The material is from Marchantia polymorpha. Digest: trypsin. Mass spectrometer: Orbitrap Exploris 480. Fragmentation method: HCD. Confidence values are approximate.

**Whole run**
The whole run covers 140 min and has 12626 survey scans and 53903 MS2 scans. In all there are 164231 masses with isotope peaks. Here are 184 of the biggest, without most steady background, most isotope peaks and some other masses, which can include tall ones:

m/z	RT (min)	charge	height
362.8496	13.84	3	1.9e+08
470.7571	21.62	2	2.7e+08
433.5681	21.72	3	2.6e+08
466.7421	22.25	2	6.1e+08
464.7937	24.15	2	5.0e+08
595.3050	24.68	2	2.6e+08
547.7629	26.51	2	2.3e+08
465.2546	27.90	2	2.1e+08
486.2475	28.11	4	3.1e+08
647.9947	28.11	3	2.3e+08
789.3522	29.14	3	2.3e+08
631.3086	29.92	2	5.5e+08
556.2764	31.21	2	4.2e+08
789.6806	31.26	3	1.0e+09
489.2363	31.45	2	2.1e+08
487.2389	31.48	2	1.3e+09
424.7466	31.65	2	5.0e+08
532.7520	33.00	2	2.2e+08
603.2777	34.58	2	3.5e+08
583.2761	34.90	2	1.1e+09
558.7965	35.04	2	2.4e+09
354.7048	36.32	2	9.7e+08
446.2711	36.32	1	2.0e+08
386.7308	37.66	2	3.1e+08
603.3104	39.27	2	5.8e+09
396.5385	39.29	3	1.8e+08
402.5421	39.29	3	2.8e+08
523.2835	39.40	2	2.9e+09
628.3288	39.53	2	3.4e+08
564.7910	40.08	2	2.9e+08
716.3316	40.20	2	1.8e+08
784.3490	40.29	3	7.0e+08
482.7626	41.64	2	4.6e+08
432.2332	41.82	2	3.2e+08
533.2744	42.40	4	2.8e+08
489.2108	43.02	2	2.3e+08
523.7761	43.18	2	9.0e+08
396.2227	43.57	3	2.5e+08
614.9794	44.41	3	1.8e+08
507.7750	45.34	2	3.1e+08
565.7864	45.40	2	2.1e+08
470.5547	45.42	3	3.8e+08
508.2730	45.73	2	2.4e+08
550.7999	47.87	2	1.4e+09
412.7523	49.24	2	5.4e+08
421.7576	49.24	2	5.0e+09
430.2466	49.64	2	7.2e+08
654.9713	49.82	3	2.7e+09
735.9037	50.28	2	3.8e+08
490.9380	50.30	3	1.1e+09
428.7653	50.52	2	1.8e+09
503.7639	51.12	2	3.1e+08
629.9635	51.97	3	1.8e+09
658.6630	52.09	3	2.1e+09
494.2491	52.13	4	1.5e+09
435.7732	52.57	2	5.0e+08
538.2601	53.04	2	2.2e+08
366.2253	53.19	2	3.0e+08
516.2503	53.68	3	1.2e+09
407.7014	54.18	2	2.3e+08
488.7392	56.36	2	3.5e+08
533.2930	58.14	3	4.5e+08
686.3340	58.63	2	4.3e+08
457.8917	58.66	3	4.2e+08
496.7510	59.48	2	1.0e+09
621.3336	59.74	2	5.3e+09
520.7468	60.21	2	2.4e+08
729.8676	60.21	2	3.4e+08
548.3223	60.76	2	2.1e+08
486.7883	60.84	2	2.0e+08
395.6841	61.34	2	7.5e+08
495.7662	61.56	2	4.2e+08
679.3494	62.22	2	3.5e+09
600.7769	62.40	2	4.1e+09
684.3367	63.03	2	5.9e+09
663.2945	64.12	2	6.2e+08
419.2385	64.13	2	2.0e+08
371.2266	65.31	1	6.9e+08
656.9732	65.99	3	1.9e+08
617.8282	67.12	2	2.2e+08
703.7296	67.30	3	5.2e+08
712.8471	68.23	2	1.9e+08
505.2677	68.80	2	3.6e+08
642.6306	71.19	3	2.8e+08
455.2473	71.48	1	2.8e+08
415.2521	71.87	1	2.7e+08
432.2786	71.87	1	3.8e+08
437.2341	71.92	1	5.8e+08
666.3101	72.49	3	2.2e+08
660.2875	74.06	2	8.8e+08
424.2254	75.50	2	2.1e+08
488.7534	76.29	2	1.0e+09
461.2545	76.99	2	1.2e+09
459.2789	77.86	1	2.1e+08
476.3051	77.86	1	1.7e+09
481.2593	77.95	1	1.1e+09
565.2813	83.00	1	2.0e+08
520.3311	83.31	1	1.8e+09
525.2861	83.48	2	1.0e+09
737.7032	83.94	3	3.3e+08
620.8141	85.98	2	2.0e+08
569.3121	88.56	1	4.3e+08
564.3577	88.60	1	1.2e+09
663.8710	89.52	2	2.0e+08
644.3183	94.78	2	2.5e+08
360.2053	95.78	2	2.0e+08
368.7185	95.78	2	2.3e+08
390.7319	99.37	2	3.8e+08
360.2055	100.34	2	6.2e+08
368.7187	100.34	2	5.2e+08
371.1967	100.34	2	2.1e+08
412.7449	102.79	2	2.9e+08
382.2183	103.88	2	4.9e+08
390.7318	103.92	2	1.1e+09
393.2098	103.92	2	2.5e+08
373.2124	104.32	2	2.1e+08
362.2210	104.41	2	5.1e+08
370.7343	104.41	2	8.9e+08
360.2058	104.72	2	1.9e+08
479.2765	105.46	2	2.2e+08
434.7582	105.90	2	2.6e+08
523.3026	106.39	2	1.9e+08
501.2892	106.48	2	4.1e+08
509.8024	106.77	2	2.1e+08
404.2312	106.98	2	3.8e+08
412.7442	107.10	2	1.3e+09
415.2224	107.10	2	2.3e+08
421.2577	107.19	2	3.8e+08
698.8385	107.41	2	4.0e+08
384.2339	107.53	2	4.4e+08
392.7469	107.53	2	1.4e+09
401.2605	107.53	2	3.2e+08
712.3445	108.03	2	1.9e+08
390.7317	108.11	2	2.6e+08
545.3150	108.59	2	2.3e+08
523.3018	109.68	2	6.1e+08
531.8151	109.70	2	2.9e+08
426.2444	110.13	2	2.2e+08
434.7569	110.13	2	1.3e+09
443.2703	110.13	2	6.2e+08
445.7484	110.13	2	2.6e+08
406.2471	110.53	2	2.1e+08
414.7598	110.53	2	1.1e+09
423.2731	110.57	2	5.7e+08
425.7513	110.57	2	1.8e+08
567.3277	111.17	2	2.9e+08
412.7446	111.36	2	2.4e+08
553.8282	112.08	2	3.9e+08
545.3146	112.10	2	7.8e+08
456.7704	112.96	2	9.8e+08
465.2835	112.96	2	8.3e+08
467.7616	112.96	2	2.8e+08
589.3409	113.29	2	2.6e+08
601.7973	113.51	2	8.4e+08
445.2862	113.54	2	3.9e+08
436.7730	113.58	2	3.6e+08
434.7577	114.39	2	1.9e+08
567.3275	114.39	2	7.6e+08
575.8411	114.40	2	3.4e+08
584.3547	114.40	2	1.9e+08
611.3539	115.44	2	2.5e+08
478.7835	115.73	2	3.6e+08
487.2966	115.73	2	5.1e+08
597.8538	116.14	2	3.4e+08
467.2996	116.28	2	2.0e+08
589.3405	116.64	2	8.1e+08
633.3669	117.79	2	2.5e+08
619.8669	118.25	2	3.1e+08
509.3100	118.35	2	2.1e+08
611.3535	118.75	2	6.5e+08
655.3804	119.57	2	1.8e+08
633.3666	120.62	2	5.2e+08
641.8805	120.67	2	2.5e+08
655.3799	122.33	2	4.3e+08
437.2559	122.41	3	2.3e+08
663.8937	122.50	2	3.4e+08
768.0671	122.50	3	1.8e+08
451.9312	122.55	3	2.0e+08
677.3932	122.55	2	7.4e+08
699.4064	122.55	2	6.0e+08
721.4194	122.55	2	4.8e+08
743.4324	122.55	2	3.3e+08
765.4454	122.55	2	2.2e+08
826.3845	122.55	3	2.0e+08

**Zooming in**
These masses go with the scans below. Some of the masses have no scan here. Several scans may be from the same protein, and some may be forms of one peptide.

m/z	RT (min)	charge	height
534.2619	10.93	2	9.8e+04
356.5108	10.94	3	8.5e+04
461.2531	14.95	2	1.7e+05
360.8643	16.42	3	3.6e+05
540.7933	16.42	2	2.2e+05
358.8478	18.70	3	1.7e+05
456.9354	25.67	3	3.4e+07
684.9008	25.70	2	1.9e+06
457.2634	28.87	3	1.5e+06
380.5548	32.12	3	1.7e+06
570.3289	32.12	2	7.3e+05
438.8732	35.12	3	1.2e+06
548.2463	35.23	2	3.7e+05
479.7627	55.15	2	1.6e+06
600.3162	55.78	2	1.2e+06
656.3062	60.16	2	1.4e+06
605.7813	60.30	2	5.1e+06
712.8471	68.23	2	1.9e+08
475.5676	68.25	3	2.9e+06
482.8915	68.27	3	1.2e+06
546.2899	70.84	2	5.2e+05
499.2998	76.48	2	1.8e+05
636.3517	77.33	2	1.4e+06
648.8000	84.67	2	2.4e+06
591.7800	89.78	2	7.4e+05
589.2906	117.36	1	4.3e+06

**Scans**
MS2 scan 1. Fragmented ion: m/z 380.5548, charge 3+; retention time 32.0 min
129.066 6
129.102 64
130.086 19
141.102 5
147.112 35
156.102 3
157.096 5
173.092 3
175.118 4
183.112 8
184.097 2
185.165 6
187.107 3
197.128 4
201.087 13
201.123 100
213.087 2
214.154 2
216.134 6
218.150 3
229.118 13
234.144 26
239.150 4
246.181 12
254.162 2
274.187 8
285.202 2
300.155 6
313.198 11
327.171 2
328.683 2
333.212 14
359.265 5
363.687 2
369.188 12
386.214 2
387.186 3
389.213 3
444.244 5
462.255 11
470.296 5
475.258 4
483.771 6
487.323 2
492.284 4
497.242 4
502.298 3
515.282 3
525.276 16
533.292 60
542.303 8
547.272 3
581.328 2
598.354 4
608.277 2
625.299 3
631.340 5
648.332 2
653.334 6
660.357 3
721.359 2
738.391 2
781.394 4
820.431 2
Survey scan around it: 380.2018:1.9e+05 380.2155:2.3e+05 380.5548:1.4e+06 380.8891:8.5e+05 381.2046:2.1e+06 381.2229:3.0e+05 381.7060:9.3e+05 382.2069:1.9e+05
Rank 1: GVRPDQQLVK (prob. 99%)
Source protein: signal-recognition-particle GTPase (AXG93_620s1190, A0A176VSE4)
Fragment annotation:
129.102 → a2
130.086 → y1-NH3
147.112 → y1
157.096 → b2
246.181 → y2
285.202 → a3
313.198 → b3
327.171 → b6²⁺
359.265 → y3
369.188 → internal-RPD
470.296 → y4-NH3
483.771 → y8-NH3²⁺
487.323 → y4
492.284 → y8²⁺
497.242 → internal-RPDQ
525.276 → b5
598.354 → y5-NH3
653.334 → b6
781.394 → b7

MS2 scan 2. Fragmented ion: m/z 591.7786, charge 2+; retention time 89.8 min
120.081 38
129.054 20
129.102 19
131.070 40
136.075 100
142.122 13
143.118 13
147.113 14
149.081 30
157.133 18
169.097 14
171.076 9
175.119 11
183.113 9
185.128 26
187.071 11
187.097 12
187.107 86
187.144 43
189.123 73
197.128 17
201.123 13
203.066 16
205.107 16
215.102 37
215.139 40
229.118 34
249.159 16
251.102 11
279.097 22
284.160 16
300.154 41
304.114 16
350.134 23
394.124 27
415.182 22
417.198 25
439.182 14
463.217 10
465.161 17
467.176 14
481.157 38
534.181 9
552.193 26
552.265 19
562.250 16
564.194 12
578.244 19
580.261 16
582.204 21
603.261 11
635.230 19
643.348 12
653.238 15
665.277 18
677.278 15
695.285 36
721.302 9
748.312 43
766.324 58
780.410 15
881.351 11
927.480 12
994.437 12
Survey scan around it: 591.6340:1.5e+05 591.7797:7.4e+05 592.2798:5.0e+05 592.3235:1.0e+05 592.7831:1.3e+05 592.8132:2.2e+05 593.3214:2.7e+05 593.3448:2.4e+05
Rank 1: LTSDYDALDVA (prob. 99%)
Source protein: Large ribosomal subunit protein uL23 N-terminal domain-containing protein (AXG93_773s1900, A0A176WA95)
Fragment annotation:
136.075 → imm Y
187.144 → a2
189.123 → y2
197.128 → b2-H2O
215.139 → b2
284.160 → b3-H2O
300.154 → internal-DAL
304.114 → internal-TSD
350.134 → internal-YDA
394.124 → internal-DYD
415.182 → internal-DALD
417.198 → b4
463.217 → internal-YDAL
465.161 → internal-DYDA
467.176 → internal-TSDY
481.157 → internal-SDYD
552.265 → a5
562.250 → b5-H2O
580.261 → b5
677.278 → b6-H2O
695.285 → b6
748.312 → b7-H2O
766.324 → b7
994.437 → b9

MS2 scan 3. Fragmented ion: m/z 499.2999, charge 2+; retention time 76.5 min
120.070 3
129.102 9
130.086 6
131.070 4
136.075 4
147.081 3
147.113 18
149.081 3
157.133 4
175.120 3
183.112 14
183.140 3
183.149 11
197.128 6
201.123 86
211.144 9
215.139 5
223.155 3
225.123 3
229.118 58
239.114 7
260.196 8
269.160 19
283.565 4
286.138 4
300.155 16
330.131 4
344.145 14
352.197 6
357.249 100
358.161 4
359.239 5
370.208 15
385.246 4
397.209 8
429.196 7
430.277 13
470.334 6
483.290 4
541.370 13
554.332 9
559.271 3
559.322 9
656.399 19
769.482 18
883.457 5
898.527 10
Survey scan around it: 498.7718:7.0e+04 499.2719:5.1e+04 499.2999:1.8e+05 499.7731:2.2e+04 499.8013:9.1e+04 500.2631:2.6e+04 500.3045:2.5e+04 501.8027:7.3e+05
Rank 1: VELDAIPLK (prob. 99%)
Source protein: CNH domain-containing protein (Mp_1g01080, A0AAF6AK69)
Fragment annotation:
129.102 → y1-H2O
130.086 → y1-NH3
147.113 → y1
183.149 → internal-IP-CO
201.123 → a2
211.144 → internal-IP
229.118 → b2
260.196 → y2
300.155 → internal-LDA
357.249 → y3
358.161 → internal-ELD
385.246 → y7²⁺
397.209 → internal-DAIP
429.196 → internal-ELDA
470.334 → y4
541.370 → y5
656.399 → y6
769.482 → y7
898.527 → y8

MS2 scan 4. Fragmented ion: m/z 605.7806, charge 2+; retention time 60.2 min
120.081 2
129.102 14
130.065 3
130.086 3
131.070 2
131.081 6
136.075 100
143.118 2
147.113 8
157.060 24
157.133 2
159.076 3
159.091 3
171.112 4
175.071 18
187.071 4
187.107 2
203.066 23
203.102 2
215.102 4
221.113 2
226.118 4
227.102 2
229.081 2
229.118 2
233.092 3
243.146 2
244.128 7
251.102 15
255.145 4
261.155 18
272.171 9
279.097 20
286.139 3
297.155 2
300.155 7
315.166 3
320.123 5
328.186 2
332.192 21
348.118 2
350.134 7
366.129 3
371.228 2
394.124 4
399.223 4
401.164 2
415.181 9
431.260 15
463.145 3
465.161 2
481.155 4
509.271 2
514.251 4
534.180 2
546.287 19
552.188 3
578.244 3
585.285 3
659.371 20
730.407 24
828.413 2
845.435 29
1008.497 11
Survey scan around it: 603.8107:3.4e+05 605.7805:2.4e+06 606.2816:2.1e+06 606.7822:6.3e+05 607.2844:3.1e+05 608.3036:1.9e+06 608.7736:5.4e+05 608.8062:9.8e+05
Rank 1: SDYDALDVANK (prob. 99%)
Source protein: Large ribosomal subunit protein uL23 N-terminal domain-containing protein (AXG93_773s1900, A0A176WA95)
Fragment annotation:
129.102 → y1-H2O
130.086 → y1-NH3
136.075 → imm Y
143.118 → internal-VA-CO
147.113 → y1
159.076 → internal-DA-CO
171.112 → internal-VA
175.071 → a2
187.071 → internal-DA
187.107 → internal-DV-CO
203.066 → b2
215.102 → internal-DV
229.118 → internal-LD
243.146 → y2-H2O
244.128 → y2-NH3
251.102 → internal-DY-CO
261.155 → y2
279.097 → internal-DY
286.139 → internal-DVA
300.155 → internal-DAL
315.166 → y3-NH3
328.186 → internal-LDV
332.192 → y3
348.118 → b3-H2O
350.134 → internal-YDA
366.129 → b3
394.124 → internal-DYD
399.223 → internal-ALDV
415.181 → internal-DALD
431.260 → y4
463.145 → b4-H2O
465.161 → internal-DYDA
481.155 → b4
534.180 → b5-H2O
546.287 → y5
552.188 → b5
659.371 → y6
730.407 → y7
828.413 → y8-NH3
845.435 → y8
1008.497 → y9

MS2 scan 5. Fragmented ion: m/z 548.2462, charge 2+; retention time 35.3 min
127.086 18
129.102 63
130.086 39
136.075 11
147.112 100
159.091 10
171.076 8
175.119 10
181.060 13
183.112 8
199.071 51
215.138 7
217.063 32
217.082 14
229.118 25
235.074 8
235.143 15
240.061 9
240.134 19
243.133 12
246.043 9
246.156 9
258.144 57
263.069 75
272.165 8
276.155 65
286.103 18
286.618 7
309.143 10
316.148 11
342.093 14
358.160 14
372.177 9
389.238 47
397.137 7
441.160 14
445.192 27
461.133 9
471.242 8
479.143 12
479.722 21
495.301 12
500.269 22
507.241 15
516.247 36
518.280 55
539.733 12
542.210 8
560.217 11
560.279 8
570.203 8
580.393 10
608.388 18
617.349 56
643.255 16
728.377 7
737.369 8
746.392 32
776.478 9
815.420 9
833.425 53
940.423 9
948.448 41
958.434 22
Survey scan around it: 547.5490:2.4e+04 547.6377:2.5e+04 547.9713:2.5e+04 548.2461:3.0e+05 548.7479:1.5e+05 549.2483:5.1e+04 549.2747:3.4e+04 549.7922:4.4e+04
Rank 1: M[Oxidation]DSEVEIEK (prob. 99%)
Source protein: Uncharacterized protein (AXG93_4620s1940, A0A176VX34)
Fragment annotation:
129.102 → y1-H2O
130.086 → y1-NH3
147.112 → y1
199.071 → b2-CH4SO
215.138 → internal-EI-CO
217.082 → internal-SE
229.118 → internal-EV
235.074 → a2
243.133 → internal-EI
258.144 → y2-H2O
263.069 → b2
276.155 → y2
286.103 → b3-CH4SO
316.148 → internal-SEV
358.160 → internal-EVE
372.177 → internal-EIE
389.238 → y3
445.192 → internal-SEVE
461.133 → b4-H2O
471.242 → internal-EVEI
479.143 → b4
500.269 → y4-H2O
516.247 → precursor-CH4SO²⁺
518.280 → y4
539.733 → precursor-NH3²⁺
617.349 → y5
643.255 → b6-CH4SO
728.377 → y6-H2O
746.392 → y6
815.420 → y7-H2O
833.425 → y7
948.448 → y8

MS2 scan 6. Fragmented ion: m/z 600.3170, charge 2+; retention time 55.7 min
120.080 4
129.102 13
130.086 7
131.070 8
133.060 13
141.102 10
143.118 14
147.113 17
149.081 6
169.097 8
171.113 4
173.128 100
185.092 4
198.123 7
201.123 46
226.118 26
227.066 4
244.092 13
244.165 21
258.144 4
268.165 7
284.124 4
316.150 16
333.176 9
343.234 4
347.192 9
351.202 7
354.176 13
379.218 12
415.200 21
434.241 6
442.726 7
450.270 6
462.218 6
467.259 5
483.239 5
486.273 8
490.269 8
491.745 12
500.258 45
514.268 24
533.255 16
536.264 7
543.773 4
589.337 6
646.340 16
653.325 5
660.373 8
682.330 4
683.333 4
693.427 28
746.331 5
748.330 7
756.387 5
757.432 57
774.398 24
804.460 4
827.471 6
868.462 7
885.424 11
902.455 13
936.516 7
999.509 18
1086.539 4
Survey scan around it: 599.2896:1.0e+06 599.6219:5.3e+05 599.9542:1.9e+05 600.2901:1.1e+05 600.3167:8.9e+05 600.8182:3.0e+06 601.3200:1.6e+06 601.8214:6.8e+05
Rank 1: ISPQQIADAEK (prob. 99%)
Source protein: signal-recognition-particle GTPase (AXG93_620s1190, A0A176VSE4)
Fragment annotation:
129.102 → y1-H2O
130.086 → y1-NH3
147.113 → y1
173.128 → a2
185.092 → internal-SP
198.123 → internal-PQ-CO
201.123 → b2
226.118 → internal-PQ
258.144 → y2-H2O
347.192 → y3
354.176 → internal-PQQ
442.726 → y8-H2O²⁺
462.218 → y4
467.259 → internal-PQQI
491.745 → y9-NH3²⁺
500.258 → y9²⁺
533.255 → y5
543.773 → y10²⁺
646.340 → y6
653.325 → internal-PQQIAD
756.387 → y7-H2O
774.398 → y7
885.424 → y8-NH3
902.455 → y8
999.509 → y9
1086.539 → y10

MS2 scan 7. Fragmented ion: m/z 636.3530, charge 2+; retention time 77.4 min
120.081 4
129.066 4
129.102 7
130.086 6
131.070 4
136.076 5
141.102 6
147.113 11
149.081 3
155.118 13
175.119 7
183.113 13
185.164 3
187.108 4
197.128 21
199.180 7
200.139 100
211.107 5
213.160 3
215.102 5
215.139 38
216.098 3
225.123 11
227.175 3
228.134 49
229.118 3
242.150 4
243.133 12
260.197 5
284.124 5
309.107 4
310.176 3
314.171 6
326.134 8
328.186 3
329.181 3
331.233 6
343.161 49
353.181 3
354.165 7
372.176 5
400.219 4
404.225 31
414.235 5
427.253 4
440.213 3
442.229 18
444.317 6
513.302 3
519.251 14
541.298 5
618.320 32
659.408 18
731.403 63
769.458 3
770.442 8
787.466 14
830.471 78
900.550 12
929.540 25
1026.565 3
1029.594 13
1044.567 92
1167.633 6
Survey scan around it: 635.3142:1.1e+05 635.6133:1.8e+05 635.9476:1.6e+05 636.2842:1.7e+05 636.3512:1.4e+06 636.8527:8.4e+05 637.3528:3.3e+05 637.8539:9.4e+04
Rank 1: NIDVVIVDTAGR (prob. 99%)
Source protein: signal-recognition-particle GTPase (AXG93_620s1190, A0A176VSE4)
Fragment annotation:
129.066 → internal-AG
175.119 → y1
185.164 → internal-VI-CO
187.108 → internal-DV-CO
200.139 → a2
211.107 → b2-NH3
213.160 → internal-VI
215.102 → internal-DV
228.134 → b2
229.118 → internal-ID
314.171 → internal-DVV
326.134 → b3-NH3
328.186 → internal-IDV
343.161 → b3
404.225 → y4
414.235 → a4
427.253 → internal-IDVV
442.229 → b4
513.302 → a5
519.251 → y5
541.298 → b5
618.320 → y6
731.403 → y7
830.471 → y8
929.540 → y9
1026.565 → y10-H2O
1044.567 → y10

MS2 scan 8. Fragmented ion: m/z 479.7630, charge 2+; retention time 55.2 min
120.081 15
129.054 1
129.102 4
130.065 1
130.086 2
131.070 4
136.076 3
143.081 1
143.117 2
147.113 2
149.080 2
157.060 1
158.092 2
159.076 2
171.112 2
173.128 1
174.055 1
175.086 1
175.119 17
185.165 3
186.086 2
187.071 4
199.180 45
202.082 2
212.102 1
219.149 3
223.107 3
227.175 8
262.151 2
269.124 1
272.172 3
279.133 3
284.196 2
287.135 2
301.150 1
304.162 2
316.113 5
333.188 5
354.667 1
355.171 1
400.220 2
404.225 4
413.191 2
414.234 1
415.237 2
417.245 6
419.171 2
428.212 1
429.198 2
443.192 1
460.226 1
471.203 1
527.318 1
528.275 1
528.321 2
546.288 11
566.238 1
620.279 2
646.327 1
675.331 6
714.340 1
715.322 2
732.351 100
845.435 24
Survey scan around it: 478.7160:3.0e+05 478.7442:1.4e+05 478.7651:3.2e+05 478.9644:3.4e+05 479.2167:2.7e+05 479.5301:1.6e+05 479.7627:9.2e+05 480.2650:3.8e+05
Rank 1: LLGEEIER (prob. 99%)
Source protein: Uncharacterized protein (AXG93_4620s1940, A0A176VX34)
Fragment annotation:
143.117 → internal-LG-CO
158.092 → y1-NH3
159.076 → internal-GE-CO
171.112 → internal-LG
175.119 → y1
187.071 → internal-GE
199.180 → a2
227.175 → b2
284.196 → b3
287.135 → y2-NH3
304.162 → y2
316.113 → internal-GEE
400.220 → y3-NH3
417.245 → y3
429.198 → internal-LGEE
528.275 → y4-H2O
546.288 → y4
675.331 → y5
714.340 → y6-H2O
715.322 → y6-NH3
732.351 → y6
845.435 → y7

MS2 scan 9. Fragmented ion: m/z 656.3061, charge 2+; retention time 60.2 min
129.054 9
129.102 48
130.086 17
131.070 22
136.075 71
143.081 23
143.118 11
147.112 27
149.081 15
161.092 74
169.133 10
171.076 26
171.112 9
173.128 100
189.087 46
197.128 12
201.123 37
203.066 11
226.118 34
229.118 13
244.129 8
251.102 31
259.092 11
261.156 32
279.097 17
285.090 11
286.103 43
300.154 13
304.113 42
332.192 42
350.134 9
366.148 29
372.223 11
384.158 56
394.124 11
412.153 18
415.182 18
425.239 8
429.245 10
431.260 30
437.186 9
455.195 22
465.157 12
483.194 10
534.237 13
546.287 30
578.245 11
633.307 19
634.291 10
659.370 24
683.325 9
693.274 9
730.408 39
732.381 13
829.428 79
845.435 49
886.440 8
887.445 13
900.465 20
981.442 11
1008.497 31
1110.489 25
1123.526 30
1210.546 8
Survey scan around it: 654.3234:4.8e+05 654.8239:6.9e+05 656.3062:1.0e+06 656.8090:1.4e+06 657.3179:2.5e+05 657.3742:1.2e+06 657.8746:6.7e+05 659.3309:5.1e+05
Relative to scan 4, this peptide measures about 101.05 Da heavier. Shared peaks include that scan's y2, y3, y4, y5, y6, y7, y8 and y9. Moved by the same mass: that scan's b2 to 304.113 (b3 here).
Rank 1: TSDYDALDVANK (prob. 99%)
Source protein: Large ribosomal subunit protein uL23 N-terminal domain-containing protein (AXG93_773s1900, A0A176WA95)
Fragment annotation:
129.102 → y1-H2O
130.086 → y1-NH3
136.075 → imm Y
143.118 → internal-VA-CO
147.112 → y1
161.092 → a2
171.076 → b2-H2O
171.112 → internal-VA
189.087 → b2
201.123 → internal-LD-CO
203.066 → internal-SD
229.118 → internal-LD
244.129 → y2-NH3
251.102 → internal-DY-CO
261.156 → y2
279.097 → internal-DY
286.103 → b3-H2O
300.154 → internal-DAL
304.113 → b3
332.192 → y3
350.134 → internal-YDA
394.124 → internal-DYD
415.182 → internal-DALD
431.260 → y4
465.157 → internal-DYDA
546.287 → y5
659.370 → y6
730.408 → y7
845.435 → y8
1008.497 → y9
1123.526 → y10
1210.546 → y11

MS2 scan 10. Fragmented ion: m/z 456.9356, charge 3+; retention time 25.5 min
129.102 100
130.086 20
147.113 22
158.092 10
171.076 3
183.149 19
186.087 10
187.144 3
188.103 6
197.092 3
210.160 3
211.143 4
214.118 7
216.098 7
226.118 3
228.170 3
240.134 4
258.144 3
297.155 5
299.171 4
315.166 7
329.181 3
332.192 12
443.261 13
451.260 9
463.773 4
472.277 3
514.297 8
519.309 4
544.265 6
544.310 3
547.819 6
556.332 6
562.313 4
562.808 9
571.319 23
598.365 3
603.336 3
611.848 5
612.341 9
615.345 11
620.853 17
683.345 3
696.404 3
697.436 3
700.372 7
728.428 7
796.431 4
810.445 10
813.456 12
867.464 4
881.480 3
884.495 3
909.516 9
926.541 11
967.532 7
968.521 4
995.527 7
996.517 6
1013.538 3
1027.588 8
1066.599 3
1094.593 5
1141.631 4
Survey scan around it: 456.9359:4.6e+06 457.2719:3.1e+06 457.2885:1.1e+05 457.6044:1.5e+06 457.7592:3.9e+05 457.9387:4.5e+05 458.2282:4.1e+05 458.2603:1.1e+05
Rank 1: KVNTLIRPDGQK (prob. 99%)
Source protein: Large ribosomal subunit protein uL23 N-terminal domain-containing protein (AXG93_773s1900, A0A176WA95)
Fragment annotation:
129.102 → y1-H2O
130.086 → y1-NH3
147.113 → y1
188.103 → internal-NT-CO
210.160 → b2-H2O
211.143 → b2-NH3
214.118 → internal-VN
216.098 → internal-NT
228.170 → b2
258.144 → y2-NH3
315.166 → y3-NH3
329.181 → internal-NTL
332.192 → y3
443.261 → b4
451.260 → precursor-NH3³⁺
463.773 → y8²⁺
514.297 → y9²⁺
519.309 → b9²⁺
547.819 → b10²⁺
562.313 → y10-H2O²⁺
562.808 → y10-NH3²⁺
571.319 → y10²⁺
603.336 → b11-NH3²⁺
611.848 → b11²⁺
612.341 → y11-NH3²⁺
620.853 → y11²⁺
683.345 → y6-NH3
700.372 → y6
796.431 → y7-NH3
813.456 → y7
909.516 → y8-NH3
926.541 → y8
1027.588 → y9
1141.631 → y10
Probably mixed in: NAIATPQAK (2+), giving b2 186.087, b3 299.171, y5 544.310, y6 615.345, y7 728.428

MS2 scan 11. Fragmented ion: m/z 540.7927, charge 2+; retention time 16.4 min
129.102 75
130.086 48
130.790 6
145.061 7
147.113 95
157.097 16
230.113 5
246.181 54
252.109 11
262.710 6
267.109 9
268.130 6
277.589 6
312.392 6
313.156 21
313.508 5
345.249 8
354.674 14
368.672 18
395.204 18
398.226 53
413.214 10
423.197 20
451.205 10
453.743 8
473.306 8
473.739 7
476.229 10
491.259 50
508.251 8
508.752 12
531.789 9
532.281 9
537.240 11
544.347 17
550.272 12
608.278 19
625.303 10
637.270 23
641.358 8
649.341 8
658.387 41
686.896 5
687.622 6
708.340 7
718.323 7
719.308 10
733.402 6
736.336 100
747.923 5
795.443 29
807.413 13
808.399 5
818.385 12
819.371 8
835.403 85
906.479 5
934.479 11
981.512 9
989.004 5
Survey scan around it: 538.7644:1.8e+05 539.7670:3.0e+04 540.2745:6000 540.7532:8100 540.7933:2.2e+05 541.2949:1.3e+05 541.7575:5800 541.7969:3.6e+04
Rank 1: VGEHNAQVVK (prob. 99%)
Source protein: Uncharacterized protein (AXG93_4620s1940, A0A176VX34)
Fragment annotation:
129.102 → a2
130.086 → y1-NH3
147.113 → y1
157.097 → b2
246.181 → y2
252.109 → internal-HN
267.109 → internal-EH
268.130 → b3-H2O
345.249 → y3
368.672 → b7²⁺
395.204 → a4
398.226 → y7²⁺
413.214 → internal-NAQV
423.197 → b4
451.205 → internal-HNAQ
453.743 → y8-H2O²⁺
473.306 → y4
491.259 → y9²⁺
531.789 → precursor-H2O²⁺
532.281 → precursor-NH3²⁺
537.240 → b5
544.347 → y5
608.278 → b6
641.358 → y6-NH3
658.387 → y6
708.340 → a7
718.323 → b7-H2O
719.308 → b7-NH3
736.336 → b7
795.443 → y7
807.413 → a8
818.385 → b8-NH3
835.403 → b8
906.479 → y8-H2O
934.479 → b9
981.512 → y9

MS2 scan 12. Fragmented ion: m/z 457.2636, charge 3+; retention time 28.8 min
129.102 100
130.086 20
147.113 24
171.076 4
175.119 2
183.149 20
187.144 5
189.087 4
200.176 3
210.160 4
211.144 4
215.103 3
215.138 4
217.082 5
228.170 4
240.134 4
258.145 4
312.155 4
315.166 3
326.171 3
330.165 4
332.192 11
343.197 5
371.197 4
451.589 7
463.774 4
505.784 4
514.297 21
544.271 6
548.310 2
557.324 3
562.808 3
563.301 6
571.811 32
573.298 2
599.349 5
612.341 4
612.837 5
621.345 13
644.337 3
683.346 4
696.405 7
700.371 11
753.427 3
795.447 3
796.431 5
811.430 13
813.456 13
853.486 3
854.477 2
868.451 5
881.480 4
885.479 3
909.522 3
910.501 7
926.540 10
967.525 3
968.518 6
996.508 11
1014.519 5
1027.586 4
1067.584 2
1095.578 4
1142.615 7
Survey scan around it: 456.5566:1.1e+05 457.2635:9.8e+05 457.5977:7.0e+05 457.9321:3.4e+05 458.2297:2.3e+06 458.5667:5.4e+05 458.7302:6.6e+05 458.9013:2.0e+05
Against scan 10, this peptide measures about 0.98 Da heavier. Recurring here: that scan's y1, y3, y6, y7, y8, y8²⁺, y9 and y9²⁺. Moved by the same mass, divided by the ion's charge: that scan's b10²⁺ to 548.310, b11²⁺ to 612.341, y10 to 1142.615, y10²⁺ to 571.811, y11²⁺ to 621.345.
Rank 1: KVN[Deamidated]TLIRPDGQK (prob. 99%)
Source protein: Large ribosomal subunit protein uL23 N-terminal domain-containing protein (AXG93_773s1900, A0A176WA95)
Fragment annotation:
129.102 → y1-H2O
130.086 → y1-NH3
147.113 → y1
187.144 → internal-TL-CO
189.087 → internal-N[Deamidated]T-CO
200.176 → a2
210.160 → b2-H2O
211.144 → b2-NH3
215.103 → internal-VN[Deamidated]
215.138 → internal-TL
217.082 → internal-N[Deamidated]T
228.170 → b2
258.145 → y2-NH3
312.155 → internal-N[Deamidated]TL-H2O
315.166 → y3-NH3
326.171 → b3-NH3
330.165 → internal-N[Deamidated]TL
332.192 → y3
343.197 → b3
451.589 → precursor-NH3³⁺
463.774 → y8²⁺
505.784 → y9-NH3²⁺
514.297 → y9²⁺
544.271 → y5
548.310 → b10²⁺
557.324 → b5
562.808 → y10-H2O²⁺
563.301 → y10-NH3²⁺
571.811 → y10²⁺
612.341 → b11²⁺
612.837 → y11-NH3²⁺
621.345 → y11²⁺
683.346 → y6-NH3
700.371 → y6
795.447 → y7-H2O
796.431 → y7-NH3
813.456 → y7
926.540 → y8
1027.586 → y9
1142.615 → y10

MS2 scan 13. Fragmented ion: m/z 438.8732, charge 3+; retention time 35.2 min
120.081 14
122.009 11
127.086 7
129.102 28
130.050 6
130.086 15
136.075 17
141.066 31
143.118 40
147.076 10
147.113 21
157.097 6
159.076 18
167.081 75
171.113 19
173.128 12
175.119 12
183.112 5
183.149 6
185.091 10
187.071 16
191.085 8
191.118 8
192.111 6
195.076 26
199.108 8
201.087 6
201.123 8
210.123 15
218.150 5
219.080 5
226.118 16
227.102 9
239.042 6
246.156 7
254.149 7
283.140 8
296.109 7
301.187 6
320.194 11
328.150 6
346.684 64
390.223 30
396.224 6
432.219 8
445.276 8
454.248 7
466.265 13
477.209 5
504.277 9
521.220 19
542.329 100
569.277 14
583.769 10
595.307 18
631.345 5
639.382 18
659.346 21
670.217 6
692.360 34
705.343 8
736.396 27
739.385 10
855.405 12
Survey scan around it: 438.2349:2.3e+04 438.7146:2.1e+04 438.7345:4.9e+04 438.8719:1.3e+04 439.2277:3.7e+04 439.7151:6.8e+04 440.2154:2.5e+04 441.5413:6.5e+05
Rank 1: M[Oxidation]AEVEGLDAHAR (prob. 90%)
Source protein: histidinol dehydrogenase (AXG93_1175s1450, A0A176VQ93)
Fragment annotation:
175.119 → y1
191.085 → a2
192.111 → y3²⁺
219.080 → b2
246.156 → y2
454.248 → y4
569.277 → y5
739.385 → y7

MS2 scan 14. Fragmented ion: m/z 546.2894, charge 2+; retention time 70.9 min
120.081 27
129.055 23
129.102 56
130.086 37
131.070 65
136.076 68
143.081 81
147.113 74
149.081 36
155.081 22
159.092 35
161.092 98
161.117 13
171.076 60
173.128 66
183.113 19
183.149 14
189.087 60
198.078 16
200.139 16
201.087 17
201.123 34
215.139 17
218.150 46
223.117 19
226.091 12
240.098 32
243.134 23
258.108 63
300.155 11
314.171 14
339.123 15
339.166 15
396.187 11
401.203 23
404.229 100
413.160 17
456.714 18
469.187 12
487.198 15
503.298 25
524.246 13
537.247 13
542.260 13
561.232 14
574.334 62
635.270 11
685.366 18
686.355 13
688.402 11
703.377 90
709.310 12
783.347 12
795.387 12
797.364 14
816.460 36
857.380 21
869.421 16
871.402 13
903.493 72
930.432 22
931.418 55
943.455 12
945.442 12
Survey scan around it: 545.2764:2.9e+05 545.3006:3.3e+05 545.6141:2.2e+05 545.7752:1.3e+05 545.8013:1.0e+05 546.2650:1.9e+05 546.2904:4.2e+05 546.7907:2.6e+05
Rank 1: STSLEAVWAK (prob. 99%)
Source protein: signal-recognition-particle GTPase (AXG93_620s1190, A0A176VSE4)
Fragment annotation:
129.102 → y1-H2O
130.086 → y1-NH3
147.113 → y1
159.092 → imm W
161.092 → a2
171.076 → b2-H2O
189.087 → b2
200.139 → y2-H2O
201.087 → internal-EA
201.123 → y2-NH3
215.139 → internal-LE-CO
218.150 → y2
243.134 → internal-LE
258.108 → b3-H2O
300.155 → internal-EAV
314.171 → internal-LEA
401.203 → internal-SLEA
404.229 → y3
503.298 → y4
574.334 → y5
685.366 → y6-H2O
686.355 → y6-NH3
703.377 → y6
816.460 → y7
903.493 → y8

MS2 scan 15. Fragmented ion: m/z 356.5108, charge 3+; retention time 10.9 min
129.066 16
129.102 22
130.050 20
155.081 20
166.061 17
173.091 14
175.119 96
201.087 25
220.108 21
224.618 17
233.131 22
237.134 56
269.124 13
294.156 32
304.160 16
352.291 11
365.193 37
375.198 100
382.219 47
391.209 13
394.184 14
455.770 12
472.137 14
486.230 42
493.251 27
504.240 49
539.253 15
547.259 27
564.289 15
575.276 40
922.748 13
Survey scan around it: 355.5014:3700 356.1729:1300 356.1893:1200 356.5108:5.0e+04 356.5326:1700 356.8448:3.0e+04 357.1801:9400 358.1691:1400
Rank 1: VHGAQAEAER (prob. 99%)
Source protein: Uncharacterized protein (AXG93_4620s1940, A0A176VX34)
Fragment annotation:
129.066 → internal-GA
173.091 → internal-AE-CO
175.119 → y1
201.087 → internal-AE
237.134 → b2
294.156 → b3
304.160 → y2
365.193 → b4
375.198 → y3
394.184 → internal-HGAQ
486.230 → y4-H2O
493.251 → b5
504.240 → y4
547.259 → b6-NH3
564.289 → b6
575.276 → y5

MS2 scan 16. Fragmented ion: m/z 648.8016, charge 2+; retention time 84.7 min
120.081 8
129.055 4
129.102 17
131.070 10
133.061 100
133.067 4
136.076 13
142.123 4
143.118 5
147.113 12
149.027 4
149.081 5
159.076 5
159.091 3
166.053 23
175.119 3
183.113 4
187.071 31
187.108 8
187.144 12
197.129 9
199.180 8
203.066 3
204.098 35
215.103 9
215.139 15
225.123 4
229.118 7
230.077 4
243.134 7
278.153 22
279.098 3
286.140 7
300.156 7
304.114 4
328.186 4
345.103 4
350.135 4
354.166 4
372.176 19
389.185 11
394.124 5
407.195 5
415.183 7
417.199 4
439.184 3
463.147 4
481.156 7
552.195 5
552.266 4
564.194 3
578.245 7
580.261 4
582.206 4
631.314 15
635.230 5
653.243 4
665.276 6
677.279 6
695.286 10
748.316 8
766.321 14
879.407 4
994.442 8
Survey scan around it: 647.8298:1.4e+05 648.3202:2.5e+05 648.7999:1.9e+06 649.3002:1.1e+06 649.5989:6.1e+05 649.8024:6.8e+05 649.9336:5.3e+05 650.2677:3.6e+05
Relative to scan 2, the neutral mass is about 114.05 Da heavier. Shared peaks include that scan's b2, b4, b5, b6, b7 and b9.
Rank 1: LTSDYDALDVAN (prob. 99%)
Source protein: Large ribosomal subunit protein uL23 N-terminal domain-containing protein (AXG93_773s1900, A0A176WA95)
Fragment annotation:
133.061 → y1
136.076 → imm Y
187.071 → y2-NH3
187.108 → internal-DV-CO
187.144 → a2
197.129 → b2-H2O
203.066 → internal-SD
204.098 → y2
215.103 → internal-DV
215.139 → b2
229.118 → internal-LD
279.098 → internal-DY
286.140 → y3-NH3
300.156 → internal-DAL
304.114 → internal-TSD
328.186 → internal-LDV
350.135 → internal-YDA
394.124 → internal-DYD
415.183 → internal-DALD
417.199 → b4
481.156 → internal-SDYD
552.266 → a5
580.261 → b5
677.279 → b6-H2O
695.286 → b6
748.316 → b7-H2O
766.321 → b7
879.407 → b8
994.442 → b9

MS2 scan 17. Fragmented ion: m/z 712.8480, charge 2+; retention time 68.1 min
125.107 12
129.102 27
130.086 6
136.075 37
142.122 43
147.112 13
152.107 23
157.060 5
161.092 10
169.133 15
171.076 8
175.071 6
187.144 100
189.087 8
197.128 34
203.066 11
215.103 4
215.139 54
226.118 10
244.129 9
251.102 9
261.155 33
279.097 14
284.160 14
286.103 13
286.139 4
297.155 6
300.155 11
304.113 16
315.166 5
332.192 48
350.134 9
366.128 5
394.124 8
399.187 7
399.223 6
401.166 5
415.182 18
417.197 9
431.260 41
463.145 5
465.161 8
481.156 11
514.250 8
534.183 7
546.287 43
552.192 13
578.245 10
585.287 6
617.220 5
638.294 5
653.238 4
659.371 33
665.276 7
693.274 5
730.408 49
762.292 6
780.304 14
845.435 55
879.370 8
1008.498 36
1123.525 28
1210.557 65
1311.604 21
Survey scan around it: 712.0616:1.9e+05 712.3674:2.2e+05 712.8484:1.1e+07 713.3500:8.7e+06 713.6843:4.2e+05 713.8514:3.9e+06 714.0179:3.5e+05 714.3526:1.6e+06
Compared with scan 9, this peptide measures about 113.08 Da heavier. Recurring here: that scan's y4, y5, y6, y7, y8, y9, y10 and y11. Moved by the same mass: scan 9's b3 to 417.197 (b4 here).
Rank 1: LTSDYDALDVANK (prob. 99%)
Source protein: Large ribosomal subunit protein uL23 N-terminal domain-containing protein (AXG93_773s1900, A0A176WA95)
Fragment annotation:
129.102 → y1-H2O
130.086 → y1-NH3
136.075 → imm Y
147.112 → y1
161.092 → internal-TS-CO
171.076 → internal-TS-H2O
175.071 → internal-SD-CO
187.144 → a2
189.087 → internal-TS
197.128 → b2-H2O
203.066 → internal-SD
215.103 → internal-DV
215.139 → b2
244.129 → y2-NH3
251.102 → internal-DY-CO
261.155 → y2
279.097 → internal-DY
284.160 → b3-H2O
286.103 → internal-TSD-H2O
286.139 → internal-DVA
300.155 → internal-DAL
304.113 → internal-TSD
315.166 → y3-NH3
332.192 → y3
350.134 → internal-YDA
366.128 → internal-SDY
394.124 → internal-DYD
399.187 → b4-H2O
399.223 → internal-ALDV
415.182 → internal-DALD
417.197 → b4
431.260 → y4
465.161 → internal-DYDA
481.156 → internal-SDYD
546.287 → y5
659.371 → y6
730.408 → y7
845.435 → y8
1008.498 → y9
1123.525 → y10
1210.557 → y11
1311.604 → y12

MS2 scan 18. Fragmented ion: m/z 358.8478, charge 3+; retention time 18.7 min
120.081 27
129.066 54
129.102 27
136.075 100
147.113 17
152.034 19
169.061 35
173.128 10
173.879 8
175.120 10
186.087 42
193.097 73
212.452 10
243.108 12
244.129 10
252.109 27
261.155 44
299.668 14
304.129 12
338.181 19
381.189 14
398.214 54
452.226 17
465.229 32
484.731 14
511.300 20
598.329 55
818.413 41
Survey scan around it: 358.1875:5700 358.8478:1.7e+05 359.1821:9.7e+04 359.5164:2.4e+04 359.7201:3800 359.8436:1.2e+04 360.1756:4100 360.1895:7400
Rank 1: AGQGYSLHNK (prob. 99%)
Source protein: Uncharacterized protein (Mp_6g17130, A0AAF6BSX7)
Fragment annotation:
129.066 → b2
129.102 → y1-H2O
136.075 → imm Y
147.113 → y1
186.087 → internal-GQ
243.108 → internal-GQG
244.129 → y2-NH3
252.109 → internal-HN
261.155 → y2
299.668 → y5²⁺
338.181 → internal-SLH
381.189 → y3-NH3
398.214 → y3
452.226 → internal-SLHN
465.229 → y8-NH3²⁺
511.300 → y4
598.329 → y5
818.413 → y7

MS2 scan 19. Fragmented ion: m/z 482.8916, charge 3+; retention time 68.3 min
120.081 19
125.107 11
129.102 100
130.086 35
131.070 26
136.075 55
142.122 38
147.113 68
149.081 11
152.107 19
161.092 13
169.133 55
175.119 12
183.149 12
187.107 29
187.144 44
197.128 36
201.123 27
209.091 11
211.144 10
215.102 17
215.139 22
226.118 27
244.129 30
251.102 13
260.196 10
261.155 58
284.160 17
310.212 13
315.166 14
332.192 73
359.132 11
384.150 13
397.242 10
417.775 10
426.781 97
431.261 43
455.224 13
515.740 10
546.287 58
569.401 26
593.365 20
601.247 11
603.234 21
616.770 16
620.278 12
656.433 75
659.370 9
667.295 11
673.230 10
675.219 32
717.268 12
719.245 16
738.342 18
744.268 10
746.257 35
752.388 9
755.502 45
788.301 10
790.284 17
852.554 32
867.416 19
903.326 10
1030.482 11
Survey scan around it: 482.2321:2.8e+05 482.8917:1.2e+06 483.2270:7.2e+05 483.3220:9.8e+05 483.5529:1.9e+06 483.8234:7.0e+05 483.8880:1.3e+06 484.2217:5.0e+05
Relative to scan 17, this peptide measures about 21.97 Da heavier. Shared peaks include that scan's b2, y1, y2, y3, y4, y5 and y6. Moved by the same mass: scan 17's y8 to 867.416, y9 to 1030.482.
Rank 1: LTSDYDALDVANK with a sodium ion in place of a proton (+21.982 Da) (unlocalised) (prob. 90%)
Source protein: Large ribosomal subunit protein uL23 N-terminal domain-containing protein (AXG93_773s1900, A0A176WA95)
Fragment annotation:
129.102 → y1-H2O
130.086 → y1-NH3
136.075 → imm Y
147.113 → y1
187.144 → a2
197.128 → b2-H2O
215.139 → b2
244.129 → y2-NH3
261.155 → y2
284.160 → b3-H2O
315.166 → y3-NH3
332.192 → y3
431.261 → y4
515.740 → y9²⁺
546.287 → y5
616.770 → y11²⁺
659.370 → y6
667.295 → y12²⁺
717.268 → b6
788.301 → b7
867.416 → y8
1030.482 → y9

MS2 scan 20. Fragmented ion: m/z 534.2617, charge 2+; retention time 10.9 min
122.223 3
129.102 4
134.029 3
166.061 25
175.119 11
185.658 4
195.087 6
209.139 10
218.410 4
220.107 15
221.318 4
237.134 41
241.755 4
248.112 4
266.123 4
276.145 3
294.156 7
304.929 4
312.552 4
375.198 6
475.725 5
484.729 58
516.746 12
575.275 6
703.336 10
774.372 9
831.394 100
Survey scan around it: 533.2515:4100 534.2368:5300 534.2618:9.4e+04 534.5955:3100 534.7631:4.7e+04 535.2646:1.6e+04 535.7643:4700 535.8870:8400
The same neutral mass as scan 15, in a different charge state and at about the same time. Shared peaks include scan 15's b2, b3, y1, y3 and y5.
Rank 1: VHGAQAEAER (prob. 99%)
Source protein: Uncharacterized protein (AXG93_4620s1940, A0A176VX34)
Fragment annotation:
175.119 → y1
195.087 → internal-HG
209.139 → a2
237.134 → b2
266.123 → internal-HGA
276.145 → b3-H2O
294.156 → b3
375.198 → y3
475.725 → y9-H2O²⁺
484.729 → y9²⁺
575.275 → y5
703.336 → y6
774.372 → y7
831.394 → y8

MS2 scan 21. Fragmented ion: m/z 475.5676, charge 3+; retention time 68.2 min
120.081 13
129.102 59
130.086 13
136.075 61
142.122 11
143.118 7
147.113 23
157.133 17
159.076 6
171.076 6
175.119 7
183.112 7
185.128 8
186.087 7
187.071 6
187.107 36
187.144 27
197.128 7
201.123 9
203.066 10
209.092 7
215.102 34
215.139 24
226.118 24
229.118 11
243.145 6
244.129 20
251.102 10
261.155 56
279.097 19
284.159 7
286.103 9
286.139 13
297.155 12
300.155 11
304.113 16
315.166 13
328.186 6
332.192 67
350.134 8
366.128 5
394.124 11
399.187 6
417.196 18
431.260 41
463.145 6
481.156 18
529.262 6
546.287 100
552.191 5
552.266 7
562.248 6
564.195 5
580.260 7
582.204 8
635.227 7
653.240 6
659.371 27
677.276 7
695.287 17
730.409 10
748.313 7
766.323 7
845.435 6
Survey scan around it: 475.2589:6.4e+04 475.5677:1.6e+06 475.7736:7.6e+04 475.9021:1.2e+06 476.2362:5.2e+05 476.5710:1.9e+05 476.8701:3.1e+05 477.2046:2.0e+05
The same neutral mass as scan 17, at another charge and at about the same time. The peaks in common include scan 17's y1, y2, y3, y4, y5, y6, y7 and y8.
Rank 1: LTSDYDALDVANK (prob. 99%)
Source protein: Large ribosomal subunit protein uL23 N-terminal domain-containing protein (AXG93_773s1900, A0A176WA95)
Fragment annotation:
129.102 → y1-H2O
130.086 → y1-NH3
136.075 → imm Y
147.113 → y1
157.133 → internal-AL-CO
159.076 → internal-DA-CO
185.128 → internal-AL
186.087 → internal-AN
187.071 → internal-DA
187.107 → internal-DV-CO
187.144 → a2
197.128 → b2-H2O
201.123 → internal-LD-CO
203.066 → internal-SD
215.102 → internal-DV
215.139 → b2
229.118 → internal-LD
243.145 → y2-H2O
244.129 → y2-NH3
251.102 → internal-DY-CO
261.155 → y2
279.097 → internal-DY
284.159 → b3-H2O
286.103 → internal-TSD-H2O
286.139 → internal-DVA
300.155 → internal-DAL
304.113 → internal-TSD
315.166 → y3-NH3
328.186 → internal-LDV
332.192 → y3
350.134 → internal-YDA
366.128 → internal-SDY
394.124 → internal-DYD
399.187 → b4-H2O
417.196 → b4
431.260 → y4
481.156 → internal-SDYD
529.262 → y5-NH3
546.287 → y5
552.266 → a5
562.248 → b5-H2O
580.260 → b5
659.371 → y6
677.276 → b6-H2O
695.287 → b6
730.409 → y7
748.313 → b7-H2O
766.323 → b7
845.435 → y8

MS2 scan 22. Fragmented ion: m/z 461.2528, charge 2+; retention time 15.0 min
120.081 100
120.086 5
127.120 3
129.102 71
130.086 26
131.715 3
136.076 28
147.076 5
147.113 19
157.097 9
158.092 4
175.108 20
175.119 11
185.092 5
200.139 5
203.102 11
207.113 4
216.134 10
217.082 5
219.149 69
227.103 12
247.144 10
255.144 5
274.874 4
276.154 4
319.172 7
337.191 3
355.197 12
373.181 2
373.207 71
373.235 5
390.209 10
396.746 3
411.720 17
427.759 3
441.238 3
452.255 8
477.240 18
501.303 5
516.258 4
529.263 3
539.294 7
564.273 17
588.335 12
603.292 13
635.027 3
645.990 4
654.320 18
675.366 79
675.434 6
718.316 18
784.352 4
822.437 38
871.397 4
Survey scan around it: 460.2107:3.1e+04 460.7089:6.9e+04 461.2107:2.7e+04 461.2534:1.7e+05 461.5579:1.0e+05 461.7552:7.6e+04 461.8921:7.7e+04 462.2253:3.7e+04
Rank 1: VFSSKPEK (prob. 99%)
Source protein: Uncharacterized protein (Mp_6g17130, A0AAF6BSX7)
Fragment annotation:
120.081 → imm F
129.102 → y1-H2O
130.086 → y1-NH3
147.113 → y1
216.134 → internal-SK
219.149 → a2
227.103 → internal-PE
247.144 → b2
276.154 → y2
355.197 → y3-H2O
373.207 → y3
411.720 → y7²⁺
501.303 → y4
588.335 → y5
675.366 → y6
822.437 → y7
Probably mixed in: AKPSQSGYSSASGR (3+), giving y1 175.119, b2 200.139, y3 319.172, y4 390.209, y5 477.240, y6 564.273, y8 784.352

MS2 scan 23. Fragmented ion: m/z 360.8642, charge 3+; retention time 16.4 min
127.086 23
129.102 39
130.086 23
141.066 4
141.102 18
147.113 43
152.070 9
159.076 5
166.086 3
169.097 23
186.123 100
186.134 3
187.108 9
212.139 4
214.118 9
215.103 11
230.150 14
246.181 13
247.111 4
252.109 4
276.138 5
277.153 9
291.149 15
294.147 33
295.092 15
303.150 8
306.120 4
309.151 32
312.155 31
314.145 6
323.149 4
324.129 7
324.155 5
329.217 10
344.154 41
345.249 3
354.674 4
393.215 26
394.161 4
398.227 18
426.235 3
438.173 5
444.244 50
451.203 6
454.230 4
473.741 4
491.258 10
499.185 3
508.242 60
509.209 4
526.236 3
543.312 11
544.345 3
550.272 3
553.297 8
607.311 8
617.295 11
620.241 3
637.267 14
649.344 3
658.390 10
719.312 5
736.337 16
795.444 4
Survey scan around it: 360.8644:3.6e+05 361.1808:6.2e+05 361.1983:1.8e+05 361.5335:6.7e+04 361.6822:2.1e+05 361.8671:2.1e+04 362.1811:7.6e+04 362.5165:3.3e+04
The same neutral mass as scan 11, at another charge and at about the same time. Shared peaks include that scan's y1, y2, y3, y5, y6, y7, y7²⁺ and y9²⁺.
Rank 1: VGEHNAQVVK (prob. 99%)
Source protein: Uncharacterized protein (AXG93_4620s1940, A0A176VX34)
Fragment annotation:
129.102 → a2
130.086 → y1-NH3
147.113 → y1
246.181 → y2
306.120 → internal-GEH-H2O
314.145 → internal-NAQ
323.149 → internal-HNA
324.129 → internal-GEH
345.249 → y3
398.227 → y7²⁺
438.173 → internal-GEHN
451.203 → internal-HNAQ
454.230 → y8-NH3²⁺
491.258 → y9²⁺
544.345 → y5
658.390 → y6
719.312 → b7-NH3
736.337 → b7
795.444 → y7

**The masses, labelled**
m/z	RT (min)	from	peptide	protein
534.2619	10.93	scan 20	VHGAQAEAER	Uncharacterized protein (A0A176VX34)
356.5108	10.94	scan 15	VHGAQAEAER	Uncharacterized protein (A0A176VX34)
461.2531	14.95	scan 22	VFSSKPEK	Uncharacterized protein (A0AAF6BSX7)
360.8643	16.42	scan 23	VGEHNAQVVK	Uncharacterized protein (A0A176VX34)
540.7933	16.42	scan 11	VGEHNAQVVK	Uncharacterized protein (A0A176VX34)
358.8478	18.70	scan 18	AGQGYSLHNK	Uncharacterized protein (A0AAF6BSX7)
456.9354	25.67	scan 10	KVNTLIRPDGQK	Large ribosomal subunit protein uL23 N-terminal domain-containing protein (A0A176WA95)
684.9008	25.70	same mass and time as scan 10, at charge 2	KVNTLIRPDGQK	Large ribosomal subunit protein uL23 N-terminal domain-containing protein (A0A176WA95)
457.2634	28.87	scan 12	KVN[Deamidated]TLIRPDGQK	Large ribosomal subunit protein uL23 N-terminal domain-containing protein (A0A176WA95)
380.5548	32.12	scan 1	GVRPDQQLVK	signal-recognition-particle GTPase (A0A176VSE4)
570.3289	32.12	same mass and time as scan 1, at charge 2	GVRPDQQLVK	signal-recognition-particle GTPase (A0A176VSE4)
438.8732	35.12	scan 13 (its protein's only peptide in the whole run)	M[Oxidation]AEVEGLDAHAR	histidinol dehydrogenase (A0A176VQ93) (rests on one peptide)
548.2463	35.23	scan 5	M[Oxidation]DSEVEIEK	Uncharacterized protein (A0A176VX34)
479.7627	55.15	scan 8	LLGEEIER	Uncharacterized protein (A0A176VX34)
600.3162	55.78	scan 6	ISPQQIADAEK	signal-recognition-particle GTPase (A0A176VSE4)
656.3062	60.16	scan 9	TSDYDALDVANK	Large ribosomal subunit protein uL23 N-terminal domain-containing protein (A0A176WA95)
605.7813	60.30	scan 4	SDYDALDVANK	Large ribosomal subunit protein uL23 N-terminal domain-containing protein (A0A176WA95)
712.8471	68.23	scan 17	LTSDYDALDVANK	Large ribosomal subunit protein uL23 N-terminal domain-containing protein (A0A176WA95)
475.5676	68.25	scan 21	LTSDYDALDVANK	Large ribosomal subunit protein uL23 N-terminal domain-containing protein (A0A176WA95)
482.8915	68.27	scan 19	LTSDYDALDVANK and a sodium ion in place of a proton (+21.982 Da), position not fixed by the fragments	Large ribosomal subunit protein uL23 N-terminal domain-containing protein (A0A176WA95)
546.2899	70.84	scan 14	STSLEAVWAK	signal-recognition-particle GTPase (A0A176VSE4)
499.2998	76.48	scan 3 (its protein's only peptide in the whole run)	VELDAIPLK	CNH domain-containing protein (A0AAF6AK69) (rests on one peptide)
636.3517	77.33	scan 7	NIDVVIVDTAGR	signal-recognition-particle GTPase (A0A176VSE4)
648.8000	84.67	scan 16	LTSDYDALDVAN	Large ribosomal subunit protein uL23 N-terminal domain-containing protein (A0A176WA95)
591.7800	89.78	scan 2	LTSDYDALDVA	Large ribosomal subunit protein uL23 N-terminal domain-containing protein (A0A176WA95)
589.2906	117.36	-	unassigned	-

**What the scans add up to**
- Scans 1, 6, 7 and 14: 4 peptides of signal-recognition-particle GTPase (AXG93_620s1190, A0A176VSE4). These scans cover residues 222-231, 283-292, 398-409 and 574-584 of its 698 residues.
- Scans 2, 4, 9, 10, 12, 16, 17, 19 and 21: 6 peptides of Large ribosomal subunit protein uL23 N-terminal domain-containing protein (AXG93_773s1900, A0A176WA95). These scans cover residues 125-136 and 142-154 of its 158 residues.
- Scans 5, 8, 11, 15, 20 and 23: 4 peptides of Uncharacterized protein (AXG93_4620s1940, A0A176VX34). These scans cover residues 408-416, 419-428, 578-587 and 693-700 of its 1308 residues.
- Scans 18 and 22: 2 peptides of Uncharacterized protein (Mp_6g17130, A0AAF6BSX7). These scans cover residues 729-738 and 854-861 of its 1132 residues.